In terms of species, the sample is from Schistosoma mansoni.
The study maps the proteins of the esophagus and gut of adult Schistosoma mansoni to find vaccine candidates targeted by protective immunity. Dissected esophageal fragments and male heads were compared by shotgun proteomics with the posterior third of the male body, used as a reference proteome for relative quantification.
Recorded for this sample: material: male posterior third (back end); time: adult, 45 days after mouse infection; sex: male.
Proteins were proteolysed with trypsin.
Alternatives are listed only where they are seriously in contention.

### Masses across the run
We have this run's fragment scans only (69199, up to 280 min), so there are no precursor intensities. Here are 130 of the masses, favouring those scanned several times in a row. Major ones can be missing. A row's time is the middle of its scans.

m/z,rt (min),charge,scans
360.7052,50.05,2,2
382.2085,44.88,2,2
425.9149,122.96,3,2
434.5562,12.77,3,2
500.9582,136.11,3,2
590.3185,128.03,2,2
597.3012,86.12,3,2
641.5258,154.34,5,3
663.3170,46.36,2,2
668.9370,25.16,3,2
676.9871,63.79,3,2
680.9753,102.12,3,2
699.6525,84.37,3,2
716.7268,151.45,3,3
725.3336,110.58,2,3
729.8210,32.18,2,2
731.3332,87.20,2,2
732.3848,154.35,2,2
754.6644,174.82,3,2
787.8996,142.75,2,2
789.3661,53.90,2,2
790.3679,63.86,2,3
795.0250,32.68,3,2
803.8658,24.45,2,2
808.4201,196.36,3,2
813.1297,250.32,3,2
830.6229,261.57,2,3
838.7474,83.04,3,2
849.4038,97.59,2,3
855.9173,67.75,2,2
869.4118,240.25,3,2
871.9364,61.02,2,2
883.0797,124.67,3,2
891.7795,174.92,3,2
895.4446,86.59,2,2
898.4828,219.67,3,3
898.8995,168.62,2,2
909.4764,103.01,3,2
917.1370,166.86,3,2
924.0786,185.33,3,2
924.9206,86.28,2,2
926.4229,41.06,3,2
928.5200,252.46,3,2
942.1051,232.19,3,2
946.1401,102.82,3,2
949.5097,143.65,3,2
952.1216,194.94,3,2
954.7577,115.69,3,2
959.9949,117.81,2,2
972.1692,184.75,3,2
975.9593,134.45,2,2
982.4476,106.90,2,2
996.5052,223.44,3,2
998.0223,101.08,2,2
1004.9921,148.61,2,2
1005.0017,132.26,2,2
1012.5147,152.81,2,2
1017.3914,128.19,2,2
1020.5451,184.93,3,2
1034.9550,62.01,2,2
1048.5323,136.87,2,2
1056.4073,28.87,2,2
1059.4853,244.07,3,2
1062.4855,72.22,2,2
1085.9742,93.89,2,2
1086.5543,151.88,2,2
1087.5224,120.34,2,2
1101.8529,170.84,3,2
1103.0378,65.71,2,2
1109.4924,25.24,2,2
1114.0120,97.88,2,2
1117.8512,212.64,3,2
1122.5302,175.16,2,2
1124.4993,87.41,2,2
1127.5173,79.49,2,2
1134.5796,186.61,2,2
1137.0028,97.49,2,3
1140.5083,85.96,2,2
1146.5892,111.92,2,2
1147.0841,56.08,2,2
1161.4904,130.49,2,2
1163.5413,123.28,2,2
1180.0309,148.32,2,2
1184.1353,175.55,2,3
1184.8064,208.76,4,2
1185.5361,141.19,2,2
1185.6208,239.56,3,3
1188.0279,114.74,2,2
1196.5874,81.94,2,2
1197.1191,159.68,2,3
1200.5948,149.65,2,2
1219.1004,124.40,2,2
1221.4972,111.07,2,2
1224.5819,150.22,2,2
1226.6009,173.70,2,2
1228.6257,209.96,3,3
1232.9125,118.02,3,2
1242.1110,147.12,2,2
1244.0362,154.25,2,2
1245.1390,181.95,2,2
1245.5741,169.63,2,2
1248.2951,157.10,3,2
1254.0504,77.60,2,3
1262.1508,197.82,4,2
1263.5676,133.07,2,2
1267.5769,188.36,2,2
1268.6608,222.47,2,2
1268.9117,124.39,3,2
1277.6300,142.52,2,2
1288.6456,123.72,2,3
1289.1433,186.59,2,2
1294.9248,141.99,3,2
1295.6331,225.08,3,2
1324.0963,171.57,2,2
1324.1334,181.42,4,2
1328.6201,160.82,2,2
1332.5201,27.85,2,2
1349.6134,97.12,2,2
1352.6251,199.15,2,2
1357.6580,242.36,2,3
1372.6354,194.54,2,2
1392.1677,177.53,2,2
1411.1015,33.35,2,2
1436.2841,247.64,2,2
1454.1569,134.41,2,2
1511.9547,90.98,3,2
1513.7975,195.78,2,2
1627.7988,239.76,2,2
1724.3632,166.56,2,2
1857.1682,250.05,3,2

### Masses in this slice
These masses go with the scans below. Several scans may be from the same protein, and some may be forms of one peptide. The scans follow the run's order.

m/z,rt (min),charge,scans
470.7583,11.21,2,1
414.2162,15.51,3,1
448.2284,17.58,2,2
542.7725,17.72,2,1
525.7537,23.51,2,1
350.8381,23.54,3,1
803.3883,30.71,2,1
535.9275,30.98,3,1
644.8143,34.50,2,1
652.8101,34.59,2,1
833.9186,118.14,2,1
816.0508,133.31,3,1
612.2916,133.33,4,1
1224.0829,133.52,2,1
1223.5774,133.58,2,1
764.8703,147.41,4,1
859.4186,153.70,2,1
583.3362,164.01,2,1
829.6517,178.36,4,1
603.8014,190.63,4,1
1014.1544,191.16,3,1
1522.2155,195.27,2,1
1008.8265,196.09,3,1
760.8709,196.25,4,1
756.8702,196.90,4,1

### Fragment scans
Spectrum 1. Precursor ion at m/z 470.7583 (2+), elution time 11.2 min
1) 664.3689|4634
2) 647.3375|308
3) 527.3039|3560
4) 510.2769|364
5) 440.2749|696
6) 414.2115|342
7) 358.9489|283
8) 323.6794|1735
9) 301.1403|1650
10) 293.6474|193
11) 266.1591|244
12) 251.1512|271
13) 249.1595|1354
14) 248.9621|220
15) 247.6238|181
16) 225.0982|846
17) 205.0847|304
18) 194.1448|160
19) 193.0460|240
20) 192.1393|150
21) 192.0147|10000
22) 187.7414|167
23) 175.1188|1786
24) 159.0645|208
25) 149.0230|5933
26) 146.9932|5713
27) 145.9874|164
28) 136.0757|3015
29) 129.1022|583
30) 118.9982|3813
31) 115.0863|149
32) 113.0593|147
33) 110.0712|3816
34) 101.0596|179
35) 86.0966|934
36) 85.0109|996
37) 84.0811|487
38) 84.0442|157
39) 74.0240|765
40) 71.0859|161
Annotation:
175.1188  y1
440.2749  y3
527.3039  y4
664.3689  y5
414.2115  b3
510.2769  y4-NH3
647.3375  y5-NH3
323.6794  y5-H2O^2
249.1595  a2
84.0811  K-NH3 immonium
86.0966  L/I immonium
110.0712  H immonium
136.0757  Y immonium
Peptide call: YLHSHKR (confident)

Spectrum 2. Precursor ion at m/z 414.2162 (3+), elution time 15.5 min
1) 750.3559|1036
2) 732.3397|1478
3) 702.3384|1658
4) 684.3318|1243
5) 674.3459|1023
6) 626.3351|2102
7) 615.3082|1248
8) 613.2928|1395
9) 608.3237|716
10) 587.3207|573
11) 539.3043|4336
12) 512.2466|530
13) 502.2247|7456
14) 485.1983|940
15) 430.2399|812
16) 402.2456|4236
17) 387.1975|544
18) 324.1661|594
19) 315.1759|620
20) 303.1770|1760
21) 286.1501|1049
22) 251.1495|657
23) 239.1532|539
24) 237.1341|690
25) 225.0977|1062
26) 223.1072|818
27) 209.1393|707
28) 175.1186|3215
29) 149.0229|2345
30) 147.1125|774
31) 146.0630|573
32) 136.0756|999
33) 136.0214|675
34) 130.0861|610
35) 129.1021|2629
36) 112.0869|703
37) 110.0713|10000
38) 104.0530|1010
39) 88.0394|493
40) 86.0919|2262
Annotation:
175.1186  y1
303.1770  y2
402.2456  y3
539.3043  y4
626.3351  y5
286.1501  b2
387.1975  b3
502.2247  b4
615.3082  b5
702.3384  b6
608.3237  y5-H2O
485.1983  b4-NH3
684.3318  b6-H2O
674.3459  a6
209.1393  int HV-CO
225.0977  int SH
237.1341  int HV
324.1661  int SHV
88.0394  D immonium
110.0713  H immonium
112.0869  R-NH3 immonium
Peptide call: RETDLSHVQR (confident)

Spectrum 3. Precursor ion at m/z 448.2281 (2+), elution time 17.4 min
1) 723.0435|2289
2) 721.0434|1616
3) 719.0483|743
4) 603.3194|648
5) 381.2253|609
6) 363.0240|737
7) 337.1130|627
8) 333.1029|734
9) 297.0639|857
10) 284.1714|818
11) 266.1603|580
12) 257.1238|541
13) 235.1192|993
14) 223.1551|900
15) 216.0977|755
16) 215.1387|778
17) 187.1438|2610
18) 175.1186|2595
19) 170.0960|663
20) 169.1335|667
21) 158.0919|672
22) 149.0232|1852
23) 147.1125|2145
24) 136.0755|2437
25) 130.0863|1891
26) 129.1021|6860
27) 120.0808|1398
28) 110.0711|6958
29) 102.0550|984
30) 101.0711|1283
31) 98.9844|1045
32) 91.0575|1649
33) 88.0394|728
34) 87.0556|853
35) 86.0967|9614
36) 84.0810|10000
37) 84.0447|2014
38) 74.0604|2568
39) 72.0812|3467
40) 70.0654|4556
Annotation:
147.1125  y1
215.1387  b2
129.1021  y1-H2O
130.0863  y1-NH3
74.0604  a1
187.1438  a2
84.0447  Q-NH3 immonium
84.0810  K-NH3 immonium
86.0967  L/I immonium
88.0394  D immonium
101.0711  Q immonium
136.0755  Y immonium
Peptide call: TLDQQYK (probable)

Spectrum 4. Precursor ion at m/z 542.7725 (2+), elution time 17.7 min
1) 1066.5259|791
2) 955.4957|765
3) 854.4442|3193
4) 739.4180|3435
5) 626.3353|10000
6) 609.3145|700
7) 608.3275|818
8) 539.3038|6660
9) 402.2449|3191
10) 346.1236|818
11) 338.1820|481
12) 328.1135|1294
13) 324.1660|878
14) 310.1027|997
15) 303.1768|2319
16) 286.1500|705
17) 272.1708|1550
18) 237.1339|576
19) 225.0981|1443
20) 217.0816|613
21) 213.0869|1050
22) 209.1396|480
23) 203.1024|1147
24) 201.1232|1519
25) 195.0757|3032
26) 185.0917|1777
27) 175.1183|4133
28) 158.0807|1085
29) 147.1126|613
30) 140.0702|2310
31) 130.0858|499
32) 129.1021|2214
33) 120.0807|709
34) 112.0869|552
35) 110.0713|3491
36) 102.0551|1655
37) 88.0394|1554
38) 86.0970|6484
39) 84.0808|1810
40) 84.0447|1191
Compared with scan 2, the neutral mass is about 156.10 Da lighter. The peaks in common include scan 2's y1, y2, y3, y4 and y5. Shifted by that mass: scan 2's b4 to 346.1236 (b3 here).
Annotation:
175.1183  y1
303.1768  y2
402.2449  y3
539.3038  y4
626.3353  y5
739.4180  y6
854.4442  y7
955.4957  y8
346.1236  b3
286.1500  y2-NH3
608.3275  y5-H2O
609.3145  y5-NH3
213.0869  b2-H2O
328.1135  b3-H2O
102.0551  a1
203.1024  a2
201.1232  int LS
209.1396  int HV-CO
217.0816  int TD
225.0981  int SH
237.1339  int HV
324.1660  int SHV
338.1820  int LSH
84.0447  E-H2O immonium
86.0970  L/I immonium
88.0394  D immonium
110.0713  H immonium
112.0869  R-NH3 immonium
Peptide call: ETDLSHVQR (confident)

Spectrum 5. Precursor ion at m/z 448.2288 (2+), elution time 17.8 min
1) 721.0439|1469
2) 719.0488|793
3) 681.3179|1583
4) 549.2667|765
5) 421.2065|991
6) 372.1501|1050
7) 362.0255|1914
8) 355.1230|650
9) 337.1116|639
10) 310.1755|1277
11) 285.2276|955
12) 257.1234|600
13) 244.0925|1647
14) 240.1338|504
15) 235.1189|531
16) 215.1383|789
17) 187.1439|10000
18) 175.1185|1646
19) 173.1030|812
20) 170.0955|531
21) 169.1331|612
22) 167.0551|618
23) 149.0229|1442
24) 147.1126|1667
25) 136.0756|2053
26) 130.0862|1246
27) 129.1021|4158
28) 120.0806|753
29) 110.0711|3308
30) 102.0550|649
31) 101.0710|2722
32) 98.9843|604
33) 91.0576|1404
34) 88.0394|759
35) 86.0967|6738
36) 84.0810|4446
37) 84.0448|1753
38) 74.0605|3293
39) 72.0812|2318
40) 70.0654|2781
Annotation:
147.1126  y1
310.1755  y2
681.3179  y5
215.1383  b2
129.1021  y1-H2O
130.0862  y1-NH3
421.2065  y3-NH3
549.2667  y4-NH3
74.0605  a1
187.1439  a2
244.0925  int DQ
257.1234  int QQ
372.1501  int DQQ
84.0448  Q-NH3 immonium
84.0810  K-NH3 immonium
86.0967  L/I immonium
88.0394  D immonium
101.0710  Q immonium
136.0756  Y immonium
Peptide call: TLDQQYK (confident)

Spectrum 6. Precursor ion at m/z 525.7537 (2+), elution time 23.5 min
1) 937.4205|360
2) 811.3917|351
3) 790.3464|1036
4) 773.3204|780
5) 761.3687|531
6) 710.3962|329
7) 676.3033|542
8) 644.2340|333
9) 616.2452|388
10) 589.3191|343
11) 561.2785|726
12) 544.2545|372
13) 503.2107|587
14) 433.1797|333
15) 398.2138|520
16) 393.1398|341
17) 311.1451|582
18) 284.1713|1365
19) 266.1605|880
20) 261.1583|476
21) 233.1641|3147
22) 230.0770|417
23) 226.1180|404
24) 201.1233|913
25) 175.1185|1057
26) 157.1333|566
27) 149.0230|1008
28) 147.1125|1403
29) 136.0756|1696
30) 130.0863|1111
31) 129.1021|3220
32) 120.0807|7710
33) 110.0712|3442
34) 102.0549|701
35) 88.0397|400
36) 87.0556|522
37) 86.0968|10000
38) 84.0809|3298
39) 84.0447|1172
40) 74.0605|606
Annotation:
147.1125  y1
284.1713  y2
398.2138  y3
561.2785  y4
676.3033  y5
790.3464  y6
937.4205  y7
261.1583  b2
129.1021  y1-H2O
130.0863  y1-NH3
266.1605  y2-H2O
544.2545  y4-NH3
773.3204  y6-NH3
233.1641  a2
230.0770  int ND
393.1398  int NDY
84.0809  K-NH3 immonium
86.0968  L/I immonium
87.0556  N immonium
88.0397  D immonium
110.0712  H immonium
120.0807  F immonium
136.0756  Y immonium
Peptide call: LFNDYNHK (confident)

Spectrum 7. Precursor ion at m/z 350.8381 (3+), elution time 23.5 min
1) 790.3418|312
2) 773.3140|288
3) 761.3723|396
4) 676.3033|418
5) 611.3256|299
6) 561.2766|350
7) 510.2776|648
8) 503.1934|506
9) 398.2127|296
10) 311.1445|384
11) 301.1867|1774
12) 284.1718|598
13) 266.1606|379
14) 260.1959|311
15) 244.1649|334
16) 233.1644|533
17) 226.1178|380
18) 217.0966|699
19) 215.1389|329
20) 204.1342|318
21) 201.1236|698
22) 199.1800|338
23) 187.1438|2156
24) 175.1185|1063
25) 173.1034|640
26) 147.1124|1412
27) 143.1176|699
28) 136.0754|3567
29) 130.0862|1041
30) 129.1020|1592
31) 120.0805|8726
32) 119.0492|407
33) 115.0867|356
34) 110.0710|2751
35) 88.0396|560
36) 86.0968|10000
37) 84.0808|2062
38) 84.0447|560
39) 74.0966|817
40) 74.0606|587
Same neutral mass as scan 6, in a different charge state and at about the same time. The peaks in common include scan 6's y1, y2, y3, y4, y5 and y6.
Annotation:
147.1124  y1
74.0606  y1^2
284.1718  y2
398.2127  y3
561.2766  y4
676.3033  y5
790.3418  y6
129.1020  y1-H2O
130.0862  y1-NH3
266.1606  y2-H2O
773.3140  y6-NH3
233.1644  a2
84.0808  K-NH3 immonium
86.0968  L/I immonium
88.0396  D immonium
110.0710  H immonium
120.0805  F immonium
136.0754  Y immonium
Peptide call: LFNDYNHK (confident)

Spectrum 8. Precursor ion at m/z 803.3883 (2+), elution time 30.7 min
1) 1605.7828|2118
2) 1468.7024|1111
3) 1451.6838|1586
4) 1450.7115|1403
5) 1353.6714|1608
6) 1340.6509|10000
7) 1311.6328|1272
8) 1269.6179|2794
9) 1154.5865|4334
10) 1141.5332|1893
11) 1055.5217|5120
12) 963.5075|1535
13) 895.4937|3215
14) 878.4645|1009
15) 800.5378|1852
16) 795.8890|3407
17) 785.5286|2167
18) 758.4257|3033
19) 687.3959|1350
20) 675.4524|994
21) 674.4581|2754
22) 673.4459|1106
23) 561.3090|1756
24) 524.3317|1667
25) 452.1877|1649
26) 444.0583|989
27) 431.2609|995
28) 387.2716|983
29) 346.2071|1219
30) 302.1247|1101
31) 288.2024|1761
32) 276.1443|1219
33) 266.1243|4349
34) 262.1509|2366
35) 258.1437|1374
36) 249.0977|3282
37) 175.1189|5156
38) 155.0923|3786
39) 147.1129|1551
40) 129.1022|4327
Annotation:
175.1189  y1
288.2024  y2
387.2716  y3
524.3317  y4
687.3959  y5
758.4257  y6
895.4937  y7
1055.5217  y8
1154.5865  y9
1269.6179  y10
1340.6509  y11
1468.7024  y12
266.1243  b2
452.1877  b4
878.4645  y7-NH3
1450.7115  y12-H2O
1451.6838  y12-NH3
249.0977  b2-NH3
Peptide call: HQADVC(cam)HAYHVLR (confident)

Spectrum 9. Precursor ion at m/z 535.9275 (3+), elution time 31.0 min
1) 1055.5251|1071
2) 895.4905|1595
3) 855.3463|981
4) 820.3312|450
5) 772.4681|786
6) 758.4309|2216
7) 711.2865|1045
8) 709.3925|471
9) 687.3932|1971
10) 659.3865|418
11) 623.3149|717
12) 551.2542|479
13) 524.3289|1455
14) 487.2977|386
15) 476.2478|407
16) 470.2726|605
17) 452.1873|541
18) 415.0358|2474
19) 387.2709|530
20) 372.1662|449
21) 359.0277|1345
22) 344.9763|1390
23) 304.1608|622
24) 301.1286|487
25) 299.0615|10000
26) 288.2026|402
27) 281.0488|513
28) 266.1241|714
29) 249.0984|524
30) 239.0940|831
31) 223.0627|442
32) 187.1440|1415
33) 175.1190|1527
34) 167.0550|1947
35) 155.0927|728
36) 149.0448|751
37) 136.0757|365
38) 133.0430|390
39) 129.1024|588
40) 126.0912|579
Same neutral mass as scan 8, at another charge and at about the same time. The peaks in common include that scan's y1, y2, y3, y4, y5, y6, y7 and y8.
Annotation:
175.1190  y1
288.2026  y2
387.2709  y3
524.3289  y4
687.3932  y5
758.4309  y6
895.4905  y7
1055.5251  y8
266.1241  b2
452.1873  b4
551.2542  b5
711.2865  b6
249.0984  b2-NH3
372.1662  int HAY
133.0430  C(cam) immonium
136.0757  Y immonium
Peptide call: HQADVC(cam)HAYHVLR (confident)

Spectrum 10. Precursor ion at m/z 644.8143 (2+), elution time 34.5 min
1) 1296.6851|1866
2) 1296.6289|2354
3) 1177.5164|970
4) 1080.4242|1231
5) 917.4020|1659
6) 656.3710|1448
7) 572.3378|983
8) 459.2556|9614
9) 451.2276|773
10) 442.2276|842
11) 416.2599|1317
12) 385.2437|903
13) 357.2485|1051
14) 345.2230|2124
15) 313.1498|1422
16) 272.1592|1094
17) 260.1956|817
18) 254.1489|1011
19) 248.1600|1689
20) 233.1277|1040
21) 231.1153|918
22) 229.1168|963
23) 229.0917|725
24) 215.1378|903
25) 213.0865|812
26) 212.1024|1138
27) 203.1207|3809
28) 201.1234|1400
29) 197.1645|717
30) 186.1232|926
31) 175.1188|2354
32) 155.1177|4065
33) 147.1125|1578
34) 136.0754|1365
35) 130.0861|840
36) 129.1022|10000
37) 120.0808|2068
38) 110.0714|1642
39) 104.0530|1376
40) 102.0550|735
Annotation:
147.1125  y1
248.1600  y2
459.2556  y4
572.3378  y5
231.1153  b2
129.1022  y1-H2O
130.0861  y1-NH3
442.2276  y4-NH3
203.1207  a2
313.1498  int PNT
102.0550  E immonium
104.0530  M immonium
Peptide call: VMNNEEIPNTK (confident)

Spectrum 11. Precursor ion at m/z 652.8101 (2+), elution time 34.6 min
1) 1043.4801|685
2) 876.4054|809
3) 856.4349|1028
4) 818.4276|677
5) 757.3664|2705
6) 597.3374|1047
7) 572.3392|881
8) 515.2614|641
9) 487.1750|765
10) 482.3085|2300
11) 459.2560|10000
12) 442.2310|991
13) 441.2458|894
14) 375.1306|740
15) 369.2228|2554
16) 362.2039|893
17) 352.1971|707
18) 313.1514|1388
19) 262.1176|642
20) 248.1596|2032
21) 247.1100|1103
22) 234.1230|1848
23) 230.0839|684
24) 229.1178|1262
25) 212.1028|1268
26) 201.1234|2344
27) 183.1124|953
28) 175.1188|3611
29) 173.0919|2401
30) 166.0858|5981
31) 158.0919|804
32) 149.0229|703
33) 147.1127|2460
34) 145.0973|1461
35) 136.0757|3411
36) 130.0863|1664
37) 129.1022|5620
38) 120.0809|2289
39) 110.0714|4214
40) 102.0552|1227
Against scan 10, the neutral mass is about 15.99 Da heavier. The peaks in common include that scan's y1, y2, y4 and y5. Moved by the same mass: scan 10's b2 to 247.1100.
Annotation:
147.1127  y1
248.1596  y2
362.2039  y3
459.2560  y4
572.3392  y5
247.1100  b2
129.1022  y1-H2O
130.0863  y1-NH3
441.2458  y4-H2O
442.2310  y4-NH3
183.1124  b2-CH4SO
313.1514  int PNT
487.1750  int NNEE
102.0552  E immonium
Peptide call: VM(ox)NNEEIPNTK (confident)

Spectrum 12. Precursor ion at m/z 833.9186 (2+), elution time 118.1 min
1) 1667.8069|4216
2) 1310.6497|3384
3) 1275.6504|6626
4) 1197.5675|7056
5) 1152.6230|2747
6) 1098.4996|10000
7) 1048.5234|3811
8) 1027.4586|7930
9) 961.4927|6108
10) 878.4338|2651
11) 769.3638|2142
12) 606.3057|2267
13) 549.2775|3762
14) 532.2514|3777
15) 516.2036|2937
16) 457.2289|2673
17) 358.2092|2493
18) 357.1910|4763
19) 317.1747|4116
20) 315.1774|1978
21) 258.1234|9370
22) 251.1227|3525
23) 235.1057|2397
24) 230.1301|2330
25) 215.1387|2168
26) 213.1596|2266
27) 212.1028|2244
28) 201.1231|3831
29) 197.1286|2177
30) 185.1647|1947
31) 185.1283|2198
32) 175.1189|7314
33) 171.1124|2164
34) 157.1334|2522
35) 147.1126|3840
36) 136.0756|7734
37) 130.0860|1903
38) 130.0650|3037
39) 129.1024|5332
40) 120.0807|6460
Annotation:
175.1189  y1
549.2775  y4
769.3638  y6
1027.4586  y9
1098.4996  y10
1197.5675  y11
1310.6497  y12
258.1234  b2
357.1910  b3
532.2514  y4-NH3
230.1301  a2
171.1124  int AV
185.1647  int VL-CO
212.1028  int PN
213.1596  int VL
136.0756  Y immonium
Peptide call: WAVLVAGSNGYPNYR (confident)

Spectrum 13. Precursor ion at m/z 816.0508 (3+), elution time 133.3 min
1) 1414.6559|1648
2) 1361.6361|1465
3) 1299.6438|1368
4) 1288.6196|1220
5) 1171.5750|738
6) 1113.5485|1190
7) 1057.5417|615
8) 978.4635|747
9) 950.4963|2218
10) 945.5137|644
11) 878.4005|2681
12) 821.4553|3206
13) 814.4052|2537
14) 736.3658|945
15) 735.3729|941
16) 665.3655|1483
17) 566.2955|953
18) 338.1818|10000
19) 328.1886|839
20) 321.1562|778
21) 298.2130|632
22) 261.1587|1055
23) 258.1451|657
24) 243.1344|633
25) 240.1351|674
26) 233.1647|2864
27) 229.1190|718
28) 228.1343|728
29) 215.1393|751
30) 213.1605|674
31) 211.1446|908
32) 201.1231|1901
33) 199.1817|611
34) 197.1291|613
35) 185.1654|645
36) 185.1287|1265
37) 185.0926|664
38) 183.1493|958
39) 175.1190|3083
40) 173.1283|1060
Annotation:
175.1190  y1
338.1818  y2
566.2955  y4
665.3655  y5
821.4553  y7
950.4963  y8
1113.5485  y9
1299.6438  y10
1414.6559  y11
261.1587  b2
321.1562  y2-NH3
233.1647  a2
185.1654  int VI-CO
201.1231  int ID-CO
213.1605  int VI
229.1190  int ID
328.1886  int VID
Peptide call: LFNDYNHKDWYEGVVIDYR (confident)

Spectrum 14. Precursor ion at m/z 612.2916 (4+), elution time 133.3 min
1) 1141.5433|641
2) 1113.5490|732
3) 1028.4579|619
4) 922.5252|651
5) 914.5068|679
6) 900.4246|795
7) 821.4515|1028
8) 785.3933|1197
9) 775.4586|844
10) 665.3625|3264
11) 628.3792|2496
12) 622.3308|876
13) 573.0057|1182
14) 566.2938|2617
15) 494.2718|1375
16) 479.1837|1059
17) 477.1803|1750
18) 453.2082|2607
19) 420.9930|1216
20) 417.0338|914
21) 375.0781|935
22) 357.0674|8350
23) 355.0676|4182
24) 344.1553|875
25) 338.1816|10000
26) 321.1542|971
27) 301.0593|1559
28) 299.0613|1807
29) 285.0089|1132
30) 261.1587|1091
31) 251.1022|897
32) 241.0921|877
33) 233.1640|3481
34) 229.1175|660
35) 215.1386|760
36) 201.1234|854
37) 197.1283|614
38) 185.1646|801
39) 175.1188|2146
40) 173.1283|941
Same neutral mass as scan 13, at another charge and at about the same time. The peaks in common include scan 13's b2, y1, y2, y4, y5, y7 and y9.
Annotation:
175.1188  y1
338.1816  y2
453.2082  y3
566.2938  y4
665.3625  y5
821.4515  y7
1113.5490  y9
261.1587  b2
321.1542  y2-NH3
233.1640  a2
201.1234  int ID-CO
229.1175  int ID
Peptide call: LFNDYNHKDWYEGVVIDYR (probable)

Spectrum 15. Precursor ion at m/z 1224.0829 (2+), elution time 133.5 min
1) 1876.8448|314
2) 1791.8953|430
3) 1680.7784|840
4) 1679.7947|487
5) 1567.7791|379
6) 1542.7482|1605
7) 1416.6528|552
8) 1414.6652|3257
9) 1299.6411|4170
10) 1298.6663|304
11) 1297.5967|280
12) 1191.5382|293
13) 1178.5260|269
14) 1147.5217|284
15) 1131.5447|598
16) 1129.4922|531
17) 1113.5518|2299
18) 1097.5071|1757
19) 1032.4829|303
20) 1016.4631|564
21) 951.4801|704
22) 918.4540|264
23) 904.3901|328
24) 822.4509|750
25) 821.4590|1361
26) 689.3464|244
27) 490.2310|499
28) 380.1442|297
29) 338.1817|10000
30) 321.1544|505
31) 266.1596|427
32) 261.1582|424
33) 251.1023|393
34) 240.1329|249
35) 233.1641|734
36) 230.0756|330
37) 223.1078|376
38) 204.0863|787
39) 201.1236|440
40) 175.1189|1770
Annotation:
175.1189  y1
338.1817  y2
821.4590  y7
1113.5518  y9
1299.6411  y10
1414.6652  y11
1542.7482  y12
1679.7947  y13
261.1582  b2
490.2310  b4
904.3901  b7
1032.4829  b8
1147.5217  b9
321.1544  y2-NH3
1129.4922  b9-H2O
233.1641  a2
230.0756  int ND
266.1596  int HK
Peptide call: LFNDYNHKDWYEGVVIDYR via the M+1 peak (confident)

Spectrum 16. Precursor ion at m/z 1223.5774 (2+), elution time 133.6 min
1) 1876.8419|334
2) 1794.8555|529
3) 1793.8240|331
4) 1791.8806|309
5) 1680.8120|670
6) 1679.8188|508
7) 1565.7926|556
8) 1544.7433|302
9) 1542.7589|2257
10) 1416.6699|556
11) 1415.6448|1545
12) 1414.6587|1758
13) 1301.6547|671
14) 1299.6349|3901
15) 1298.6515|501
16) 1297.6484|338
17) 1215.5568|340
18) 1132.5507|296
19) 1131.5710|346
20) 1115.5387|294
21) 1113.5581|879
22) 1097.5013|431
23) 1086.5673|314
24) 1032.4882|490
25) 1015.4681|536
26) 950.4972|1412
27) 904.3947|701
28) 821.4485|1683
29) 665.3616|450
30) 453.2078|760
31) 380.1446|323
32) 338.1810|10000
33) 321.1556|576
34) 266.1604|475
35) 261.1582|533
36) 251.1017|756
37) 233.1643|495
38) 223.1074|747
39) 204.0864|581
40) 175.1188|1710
Same neutral mass as scan 14, in a different charge state and at about the same time. Shared peaks include scan 14's b2, y1, y2, y3, y5, y7 and y9.
Annotation:
175.1188  y1
338.1810  y2
453.2078  y3
665.3616  y5
821.4485  y7
950.4972  y8
1113.5581  y9
1299.6349  y10
1414.6587  y11
1542.7589  y12
1679.8188  y13
261.1582  b2
904.3947  b7
1032.4882  b8
321.1556  y2-NH3
1015.4681  b8-NH3
233.1643  a2
266.1604  int HK
1680.8120  y13 isotope
Peptide call: LFNDYNHKDWYEGVVIDYR (confident)

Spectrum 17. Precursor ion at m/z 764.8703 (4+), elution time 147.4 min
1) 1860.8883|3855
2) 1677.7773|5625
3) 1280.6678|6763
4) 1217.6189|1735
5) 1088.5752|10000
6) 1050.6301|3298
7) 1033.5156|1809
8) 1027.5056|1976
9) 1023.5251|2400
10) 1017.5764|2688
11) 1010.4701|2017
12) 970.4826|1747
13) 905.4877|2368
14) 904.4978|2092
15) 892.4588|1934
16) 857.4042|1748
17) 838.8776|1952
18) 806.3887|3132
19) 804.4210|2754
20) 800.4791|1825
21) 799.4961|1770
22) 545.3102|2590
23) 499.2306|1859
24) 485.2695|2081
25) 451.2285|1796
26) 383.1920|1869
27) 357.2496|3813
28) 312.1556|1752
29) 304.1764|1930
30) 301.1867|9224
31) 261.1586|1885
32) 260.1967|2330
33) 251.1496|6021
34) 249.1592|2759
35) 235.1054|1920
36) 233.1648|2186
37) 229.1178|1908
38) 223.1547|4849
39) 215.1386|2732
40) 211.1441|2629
Annotation:
301.1867  y3
545.3102  y5
806.3887  y7
1033.5156  y9
838.8776  b14^2
1860.8883  b16
Peptide call: GIKPEHIITM(diox)MYDDIAYNLM(ox)NPFPGK (unlikely); alternatively GIKPEHIITMM(diox)YDDIAYNLM(ox)NPFPGK (unlikely)
Same sequence; the site is what is uncertain.

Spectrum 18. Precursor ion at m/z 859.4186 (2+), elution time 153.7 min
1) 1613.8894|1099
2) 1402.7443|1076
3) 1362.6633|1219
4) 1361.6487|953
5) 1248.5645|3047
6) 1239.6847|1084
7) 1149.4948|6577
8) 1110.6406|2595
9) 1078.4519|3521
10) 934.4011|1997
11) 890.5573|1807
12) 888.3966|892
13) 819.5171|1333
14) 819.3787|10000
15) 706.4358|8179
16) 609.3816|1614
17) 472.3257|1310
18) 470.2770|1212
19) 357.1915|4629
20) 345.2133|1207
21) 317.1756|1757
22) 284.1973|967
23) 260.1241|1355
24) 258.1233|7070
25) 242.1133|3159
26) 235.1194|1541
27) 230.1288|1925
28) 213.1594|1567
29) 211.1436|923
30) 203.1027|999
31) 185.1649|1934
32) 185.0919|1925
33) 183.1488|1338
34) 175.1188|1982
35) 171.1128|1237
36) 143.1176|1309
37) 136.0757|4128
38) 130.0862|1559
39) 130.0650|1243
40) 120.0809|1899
Annotation:
175.1188  y1
819.3787  y6
934.4011  y7
1078.4519  y9
1149.4948  y10
1248.5645  y11
1361.6487  y12
258.1233  b2
357.1915  b3
470.2770  b4
230.1288  a2
143.1176  int AV-CO
171.1128  int AV
185.1649  int VL-CO
213.1594  int VL
284.1973  int AVL
120.0809  F immonium
136.0757  Y immonium
1362.6633  y12 isotope
Peptide call: WAVLVAGSN(deam)GYFNYR (confident)

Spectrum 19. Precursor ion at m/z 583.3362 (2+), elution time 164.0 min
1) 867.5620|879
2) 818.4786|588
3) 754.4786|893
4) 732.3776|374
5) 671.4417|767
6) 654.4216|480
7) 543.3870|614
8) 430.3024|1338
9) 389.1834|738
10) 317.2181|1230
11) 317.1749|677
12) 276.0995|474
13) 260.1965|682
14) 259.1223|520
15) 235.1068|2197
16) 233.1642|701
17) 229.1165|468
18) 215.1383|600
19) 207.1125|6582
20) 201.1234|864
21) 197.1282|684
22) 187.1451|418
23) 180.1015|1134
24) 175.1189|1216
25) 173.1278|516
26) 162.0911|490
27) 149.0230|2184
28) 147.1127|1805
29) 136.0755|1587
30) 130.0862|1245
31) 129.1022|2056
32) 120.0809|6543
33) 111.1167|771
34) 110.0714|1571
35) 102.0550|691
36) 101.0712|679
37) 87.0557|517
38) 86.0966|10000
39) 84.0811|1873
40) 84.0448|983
Annotation:
147.1127  y1
260.1965  y2
317.2181  y3
430.3024  y4
543.3870  y5
671.4417  y6
818.4786  y7
235.1068  b2
129.1022  y1-H2O
130.0862  y1-NH3
654.4216  y6-NH3
754.4786  y7-CH4SO
867.5620  y8-CH4SO
207.1125  a2
276.0995  int M(ox)Q
389.1834  int LM(ox)Q
84.0448  Q-NH3 immonium
84.0811  K-NH3 immonium
86.0966  L/I immonium
101.0712  Q immonium
120.0809  F immonium
Peptide call: SFLM(ox)QILGLK (confident)

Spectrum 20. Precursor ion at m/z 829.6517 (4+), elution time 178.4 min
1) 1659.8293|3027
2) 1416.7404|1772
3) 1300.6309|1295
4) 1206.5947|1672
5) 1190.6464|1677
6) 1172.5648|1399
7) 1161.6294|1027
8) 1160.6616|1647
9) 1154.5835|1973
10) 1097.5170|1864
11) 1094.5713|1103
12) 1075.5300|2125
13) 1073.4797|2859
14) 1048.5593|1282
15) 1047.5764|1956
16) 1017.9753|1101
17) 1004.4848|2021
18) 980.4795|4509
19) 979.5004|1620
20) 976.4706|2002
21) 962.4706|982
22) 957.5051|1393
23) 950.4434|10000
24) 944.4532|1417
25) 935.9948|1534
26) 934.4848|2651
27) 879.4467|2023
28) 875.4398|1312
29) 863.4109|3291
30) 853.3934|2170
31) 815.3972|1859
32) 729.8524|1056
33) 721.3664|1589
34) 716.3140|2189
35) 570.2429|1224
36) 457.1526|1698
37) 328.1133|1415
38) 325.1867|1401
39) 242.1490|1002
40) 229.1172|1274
Annotation:
853.3934  y7
950.4434  y8
1097.5170  y9
1300.6309  y23^2
716.3140  b7
976.4706  b9
1017.9753  b19^2
1659.8293  y16-NH3
328.1133  int PDD
457.1526  int PDDE
570.2429  int PDDEL
Peptide call: SGKNDDVFIYFTDHGAPGLIAFPDDELYAK (possible)

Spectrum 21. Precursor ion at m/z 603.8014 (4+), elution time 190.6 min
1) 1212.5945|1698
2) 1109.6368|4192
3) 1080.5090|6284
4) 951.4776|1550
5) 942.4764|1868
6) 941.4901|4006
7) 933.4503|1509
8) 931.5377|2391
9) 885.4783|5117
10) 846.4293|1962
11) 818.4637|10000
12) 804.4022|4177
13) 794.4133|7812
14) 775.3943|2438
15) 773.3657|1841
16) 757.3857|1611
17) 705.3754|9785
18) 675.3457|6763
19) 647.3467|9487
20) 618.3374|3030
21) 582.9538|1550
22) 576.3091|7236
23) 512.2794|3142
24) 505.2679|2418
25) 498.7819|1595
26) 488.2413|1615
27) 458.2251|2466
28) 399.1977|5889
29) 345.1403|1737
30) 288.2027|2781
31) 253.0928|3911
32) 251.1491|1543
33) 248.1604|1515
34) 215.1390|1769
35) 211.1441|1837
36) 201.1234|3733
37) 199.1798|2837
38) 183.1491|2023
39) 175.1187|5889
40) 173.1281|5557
Annotation:
399.1977  y3
512.2794  y4
675.3457  y5
885.4783  y7
804.4022  b7
951.4776  b8
1080.5090  b9
933.4503  b8-H2O
Peptide call: FGVYHSLFEWFNPLYLHDK (probable)

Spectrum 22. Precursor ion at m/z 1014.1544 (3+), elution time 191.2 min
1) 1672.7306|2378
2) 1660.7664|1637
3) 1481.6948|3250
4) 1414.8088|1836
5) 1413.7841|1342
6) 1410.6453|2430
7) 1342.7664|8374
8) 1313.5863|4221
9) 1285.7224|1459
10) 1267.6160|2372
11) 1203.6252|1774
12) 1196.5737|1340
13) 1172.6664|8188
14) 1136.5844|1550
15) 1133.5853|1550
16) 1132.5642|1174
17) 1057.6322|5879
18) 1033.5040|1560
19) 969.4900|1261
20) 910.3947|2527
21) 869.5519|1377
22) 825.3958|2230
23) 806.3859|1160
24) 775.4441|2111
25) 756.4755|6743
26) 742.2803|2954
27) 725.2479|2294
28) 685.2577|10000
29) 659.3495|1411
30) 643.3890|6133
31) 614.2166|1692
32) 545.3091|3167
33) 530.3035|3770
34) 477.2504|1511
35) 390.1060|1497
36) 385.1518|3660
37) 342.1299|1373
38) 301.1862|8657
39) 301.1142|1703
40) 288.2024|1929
Annotation:
301.1862  y3
545.3091  y5
659.3495  y6
806.3859  y7
1033.5040  y9
1196.5737  y10
1267.6160  y11
775.4441  b7
1660.7664  b14
1410.6453  b24-NH3^2
Peptide call: GIKPEHIITMM(ox)YDDIAYNLM(ox)NPFPGK (possible); alternatively GIKPEHIITM(ox)MYDDIAYNLM(ox)NPFPGK (possible)
Same sequence; the site is what is uncertain.

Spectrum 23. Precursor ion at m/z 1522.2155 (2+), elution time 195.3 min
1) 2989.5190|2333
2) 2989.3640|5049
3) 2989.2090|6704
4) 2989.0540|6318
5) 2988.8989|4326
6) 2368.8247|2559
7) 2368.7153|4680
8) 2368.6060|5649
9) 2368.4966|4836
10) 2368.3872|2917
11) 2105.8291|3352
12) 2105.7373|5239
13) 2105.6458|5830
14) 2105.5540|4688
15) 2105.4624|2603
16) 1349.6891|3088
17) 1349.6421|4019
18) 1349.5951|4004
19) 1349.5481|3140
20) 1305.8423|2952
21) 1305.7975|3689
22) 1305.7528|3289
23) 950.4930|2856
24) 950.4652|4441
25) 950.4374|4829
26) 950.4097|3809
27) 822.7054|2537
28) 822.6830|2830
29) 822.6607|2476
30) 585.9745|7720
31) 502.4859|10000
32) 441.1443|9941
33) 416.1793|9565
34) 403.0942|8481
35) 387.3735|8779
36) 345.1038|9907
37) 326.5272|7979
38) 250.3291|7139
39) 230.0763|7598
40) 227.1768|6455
Annotation:
950.4374  y8
230.0763  b2
345.1038  b3
1349.5951  b11-H2O
Peptide call: NDDVFIYFTDHGAPGLIAFPDDELYAK (possible)

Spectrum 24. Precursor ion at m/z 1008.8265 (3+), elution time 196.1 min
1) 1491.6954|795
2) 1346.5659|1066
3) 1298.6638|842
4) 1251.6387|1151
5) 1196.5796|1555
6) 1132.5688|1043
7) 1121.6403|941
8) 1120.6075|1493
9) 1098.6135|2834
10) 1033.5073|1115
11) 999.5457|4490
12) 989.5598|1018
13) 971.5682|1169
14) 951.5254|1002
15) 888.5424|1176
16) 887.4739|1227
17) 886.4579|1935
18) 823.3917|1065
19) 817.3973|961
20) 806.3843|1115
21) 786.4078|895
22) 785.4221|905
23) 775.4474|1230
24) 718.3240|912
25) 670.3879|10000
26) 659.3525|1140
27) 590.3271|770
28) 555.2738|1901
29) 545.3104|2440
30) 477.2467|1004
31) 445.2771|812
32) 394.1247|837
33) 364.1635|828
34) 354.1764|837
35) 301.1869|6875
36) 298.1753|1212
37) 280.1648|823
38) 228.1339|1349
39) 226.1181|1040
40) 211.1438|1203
Annotation:
301.1869  y3
545.3104  y5
659.3525  y6
806.3843  y7
1033.5073  y9
1196.5796  y10
775.4474  b7
888.5424  b8
989.5598  b9
1120.6075  b10
1251.6387  b11
971.5682  b9-H2O
364.1635  int PEH
394.1247  int YDD
477.2467  int PEHI
590.3271  int PEHII
Peptide call: GIKPEHIITMMYDDIAYNLM(ox)NPFPGK (probable)

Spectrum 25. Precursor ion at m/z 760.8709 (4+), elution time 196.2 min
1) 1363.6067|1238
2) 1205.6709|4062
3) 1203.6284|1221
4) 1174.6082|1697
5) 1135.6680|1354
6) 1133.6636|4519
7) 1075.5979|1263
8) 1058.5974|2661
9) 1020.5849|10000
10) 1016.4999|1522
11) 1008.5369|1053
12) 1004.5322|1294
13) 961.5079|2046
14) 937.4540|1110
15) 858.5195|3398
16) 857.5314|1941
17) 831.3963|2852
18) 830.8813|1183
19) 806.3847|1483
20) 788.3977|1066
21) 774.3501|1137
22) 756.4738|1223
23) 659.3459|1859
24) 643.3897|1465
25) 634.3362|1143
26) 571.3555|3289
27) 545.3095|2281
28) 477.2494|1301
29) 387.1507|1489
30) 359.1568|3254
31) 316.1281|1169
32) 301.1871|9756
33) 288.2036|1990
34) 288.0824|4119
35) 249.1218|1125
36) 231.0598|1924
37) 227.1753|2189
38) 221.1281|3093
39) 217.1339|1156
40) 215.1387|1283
Annotation:
301.1871  y3
545.3095  y5
659.3459  y6
806.3847  y7
634.3362  b11^2
830.8813  b14^2
1016.4999  y9-NH3
Peptide call: GIKPEHIITMM(ox)YDDIAYNLM(ox)NPFPGK (unlikely); alternatively GIKPEHIITM(ox)MYDDIAYNLM(ox)NPFPGK (unlikely)
Same sequence; the site is what is uncertain.

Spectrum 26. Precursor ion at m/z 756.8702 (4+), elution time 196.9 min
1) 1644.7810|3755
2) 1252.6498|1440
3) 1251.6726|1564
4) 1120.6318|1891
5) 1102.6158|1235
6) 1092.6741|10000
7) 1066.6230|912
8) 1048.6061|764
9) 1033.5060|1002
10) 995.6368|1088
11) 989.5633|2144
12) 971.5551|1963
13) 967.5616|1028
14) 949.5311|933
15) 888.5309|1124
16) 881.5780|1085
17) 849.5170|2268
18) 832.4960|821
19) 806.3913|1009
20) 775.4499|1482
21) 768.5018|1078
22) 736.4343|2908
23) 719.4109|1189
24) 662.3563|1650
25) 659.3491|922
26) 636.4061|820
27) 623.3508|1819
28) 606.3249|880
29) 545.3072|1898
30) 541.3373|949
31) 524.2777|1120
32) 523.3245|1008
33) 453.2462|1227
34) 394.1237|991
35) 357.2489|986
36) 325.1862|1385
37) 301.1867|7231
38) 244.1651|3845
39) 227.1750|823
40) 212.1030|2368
The same neutral mass as scan 24, in a different charge state. The peaks in common include scan 24's b8, b9, b10, y3, y5, y6, y7 and y9.
Annotation:
301.1867  y3
545.3072  y5
659.3491  y6
806.3913  y7
1033.5060  y9
662.3563  b6
775.4499  b7
888.5309  b8
989.5633  b9
1120.6318  b10
1251.6726  b11
1644.7810  b14
971.5551  b9-H2O
1102.6158  b10-H2O
394.1237  int YDD
Peptide call: GIKPEHIITMMYDDIAYNLM(ox)NPFPGK (probable)

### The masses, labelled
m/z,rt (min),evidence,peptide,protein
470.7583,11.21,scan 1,YLHSHKR,Hemoglobinase (P09841) (or a close relative)
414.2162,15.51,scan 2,RETDLSHVQR,Hemoglobinase (P09841) (or a close relative)
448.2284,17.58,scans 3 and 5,TLDQQYK,Hemoglobinase (P09841) (or a close relative)
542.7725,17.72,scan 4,ETDLSHVQR,Hemoglobinase (P09841) (or a close relative)
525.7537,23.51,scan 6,LFNDYNHK,Hemoglobinase (P09841) (or a close relative)
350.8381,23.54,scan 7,LFNDYNHK,Hemoglobinase (P09841) (or a close relative)
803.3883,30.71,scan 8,HQADVC(cam)HAYHVLR,Hemoglobinase (P09841) (or a close relative)
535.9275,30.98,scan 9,HQADVC(cam)HAYHVLR,Hemoglobinase (P09841) (or a close relative)
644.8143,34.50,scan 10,VMNNEEIPNTK,Hemoglobinase (P09841) (or a close relative)
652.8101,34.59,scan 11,VM(ox)NNEEIPNTK,Hemoglobinase (P09841) (or a close relative)
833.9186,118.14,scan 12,WAVLVAGSNGYPNYR,Hemoglobinase (P09841) (or a close relative)
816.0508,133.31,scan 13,LFNDYNHKDWYEGVVIDYR,Hemoglobinase (P09841) (or a close relative)
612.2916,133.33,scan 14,LFNDYNHKDWYEGVVIDYR,Hemoglobinase (P09841) (or a close relative)
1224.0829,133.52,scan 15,LFNDYNHKDWYEGVVIDYR via the M+1 peak,Hemoglobinase (P09841) (or a close relative)
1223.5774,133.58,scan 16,LFNDYNHKDWYEGVVIDYR,Hemoglobinase (P09841) (or a close relative)
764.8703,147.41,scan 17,GIKPEHIITM(diox)MYDDIAYNLM(ox)NPFPGK (only a guess),"Hemoglobinase (P09841) (or a close relative), if the peptide is right"
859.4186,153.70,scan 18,WAVLVAGSN(deam)GYFNYR,a variant or close relative of Hemoglobinase (P09841)
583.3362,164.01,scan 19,SFLM(ox)QILGLK,Hemoglobinase (P09841) (or a close relative)
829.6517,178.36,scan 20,SGKNDDVFIYFTDHGAPGLIAFPDDELYAK (uncertain),"Hemoglobinase (P09841) (or a close relative), if the peptide is right"
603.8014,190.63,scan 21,FGVYHSLFEWFNPLYLHDK,alpha-L-fucosidase (A0A3Q0KP50)
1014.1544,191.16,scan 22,GIKPEHIITMM(ox)YDDIAYNLM(ox)NPFPGK (site uncertain),Hemoglobinase (P09841) (or a close relative)
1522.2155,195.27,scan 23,NDDVFIYFTDHGAPGLIAFPDDELYAK (uncertain),"Hemoglobinase (P09841) (or a close relative), if the peptide is right"
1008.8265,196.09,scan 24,GIKPEHIITMMYDDIAYNLM(ox)NPFPGK,Hemoglobinase (P09841) (or a close relative)
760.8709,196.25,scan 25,GIKPEHIITMM(ox)YDDIAYNLM(ox)NPFPGK (only a guess),"Hemoglobinase (P09841) (or a close relative), if the peptide is right"
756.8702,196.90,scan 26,GIKPEHIITMMYDDIAYNLM(ox)NPFPGK,Hemoglobinase (P09841) (or a close relative)

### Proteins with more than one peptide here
- Scans 1, 2, 3, 4, 5, 6, 7, 8, 9, 10, 11, 12, 13, 14, 15, 16, 18, 19, 22, 24 and 26: 12 peptides of Hemoglobinase (P09841) or of its close relatives. Scans 17, 20, 23 and 25 may belong here too.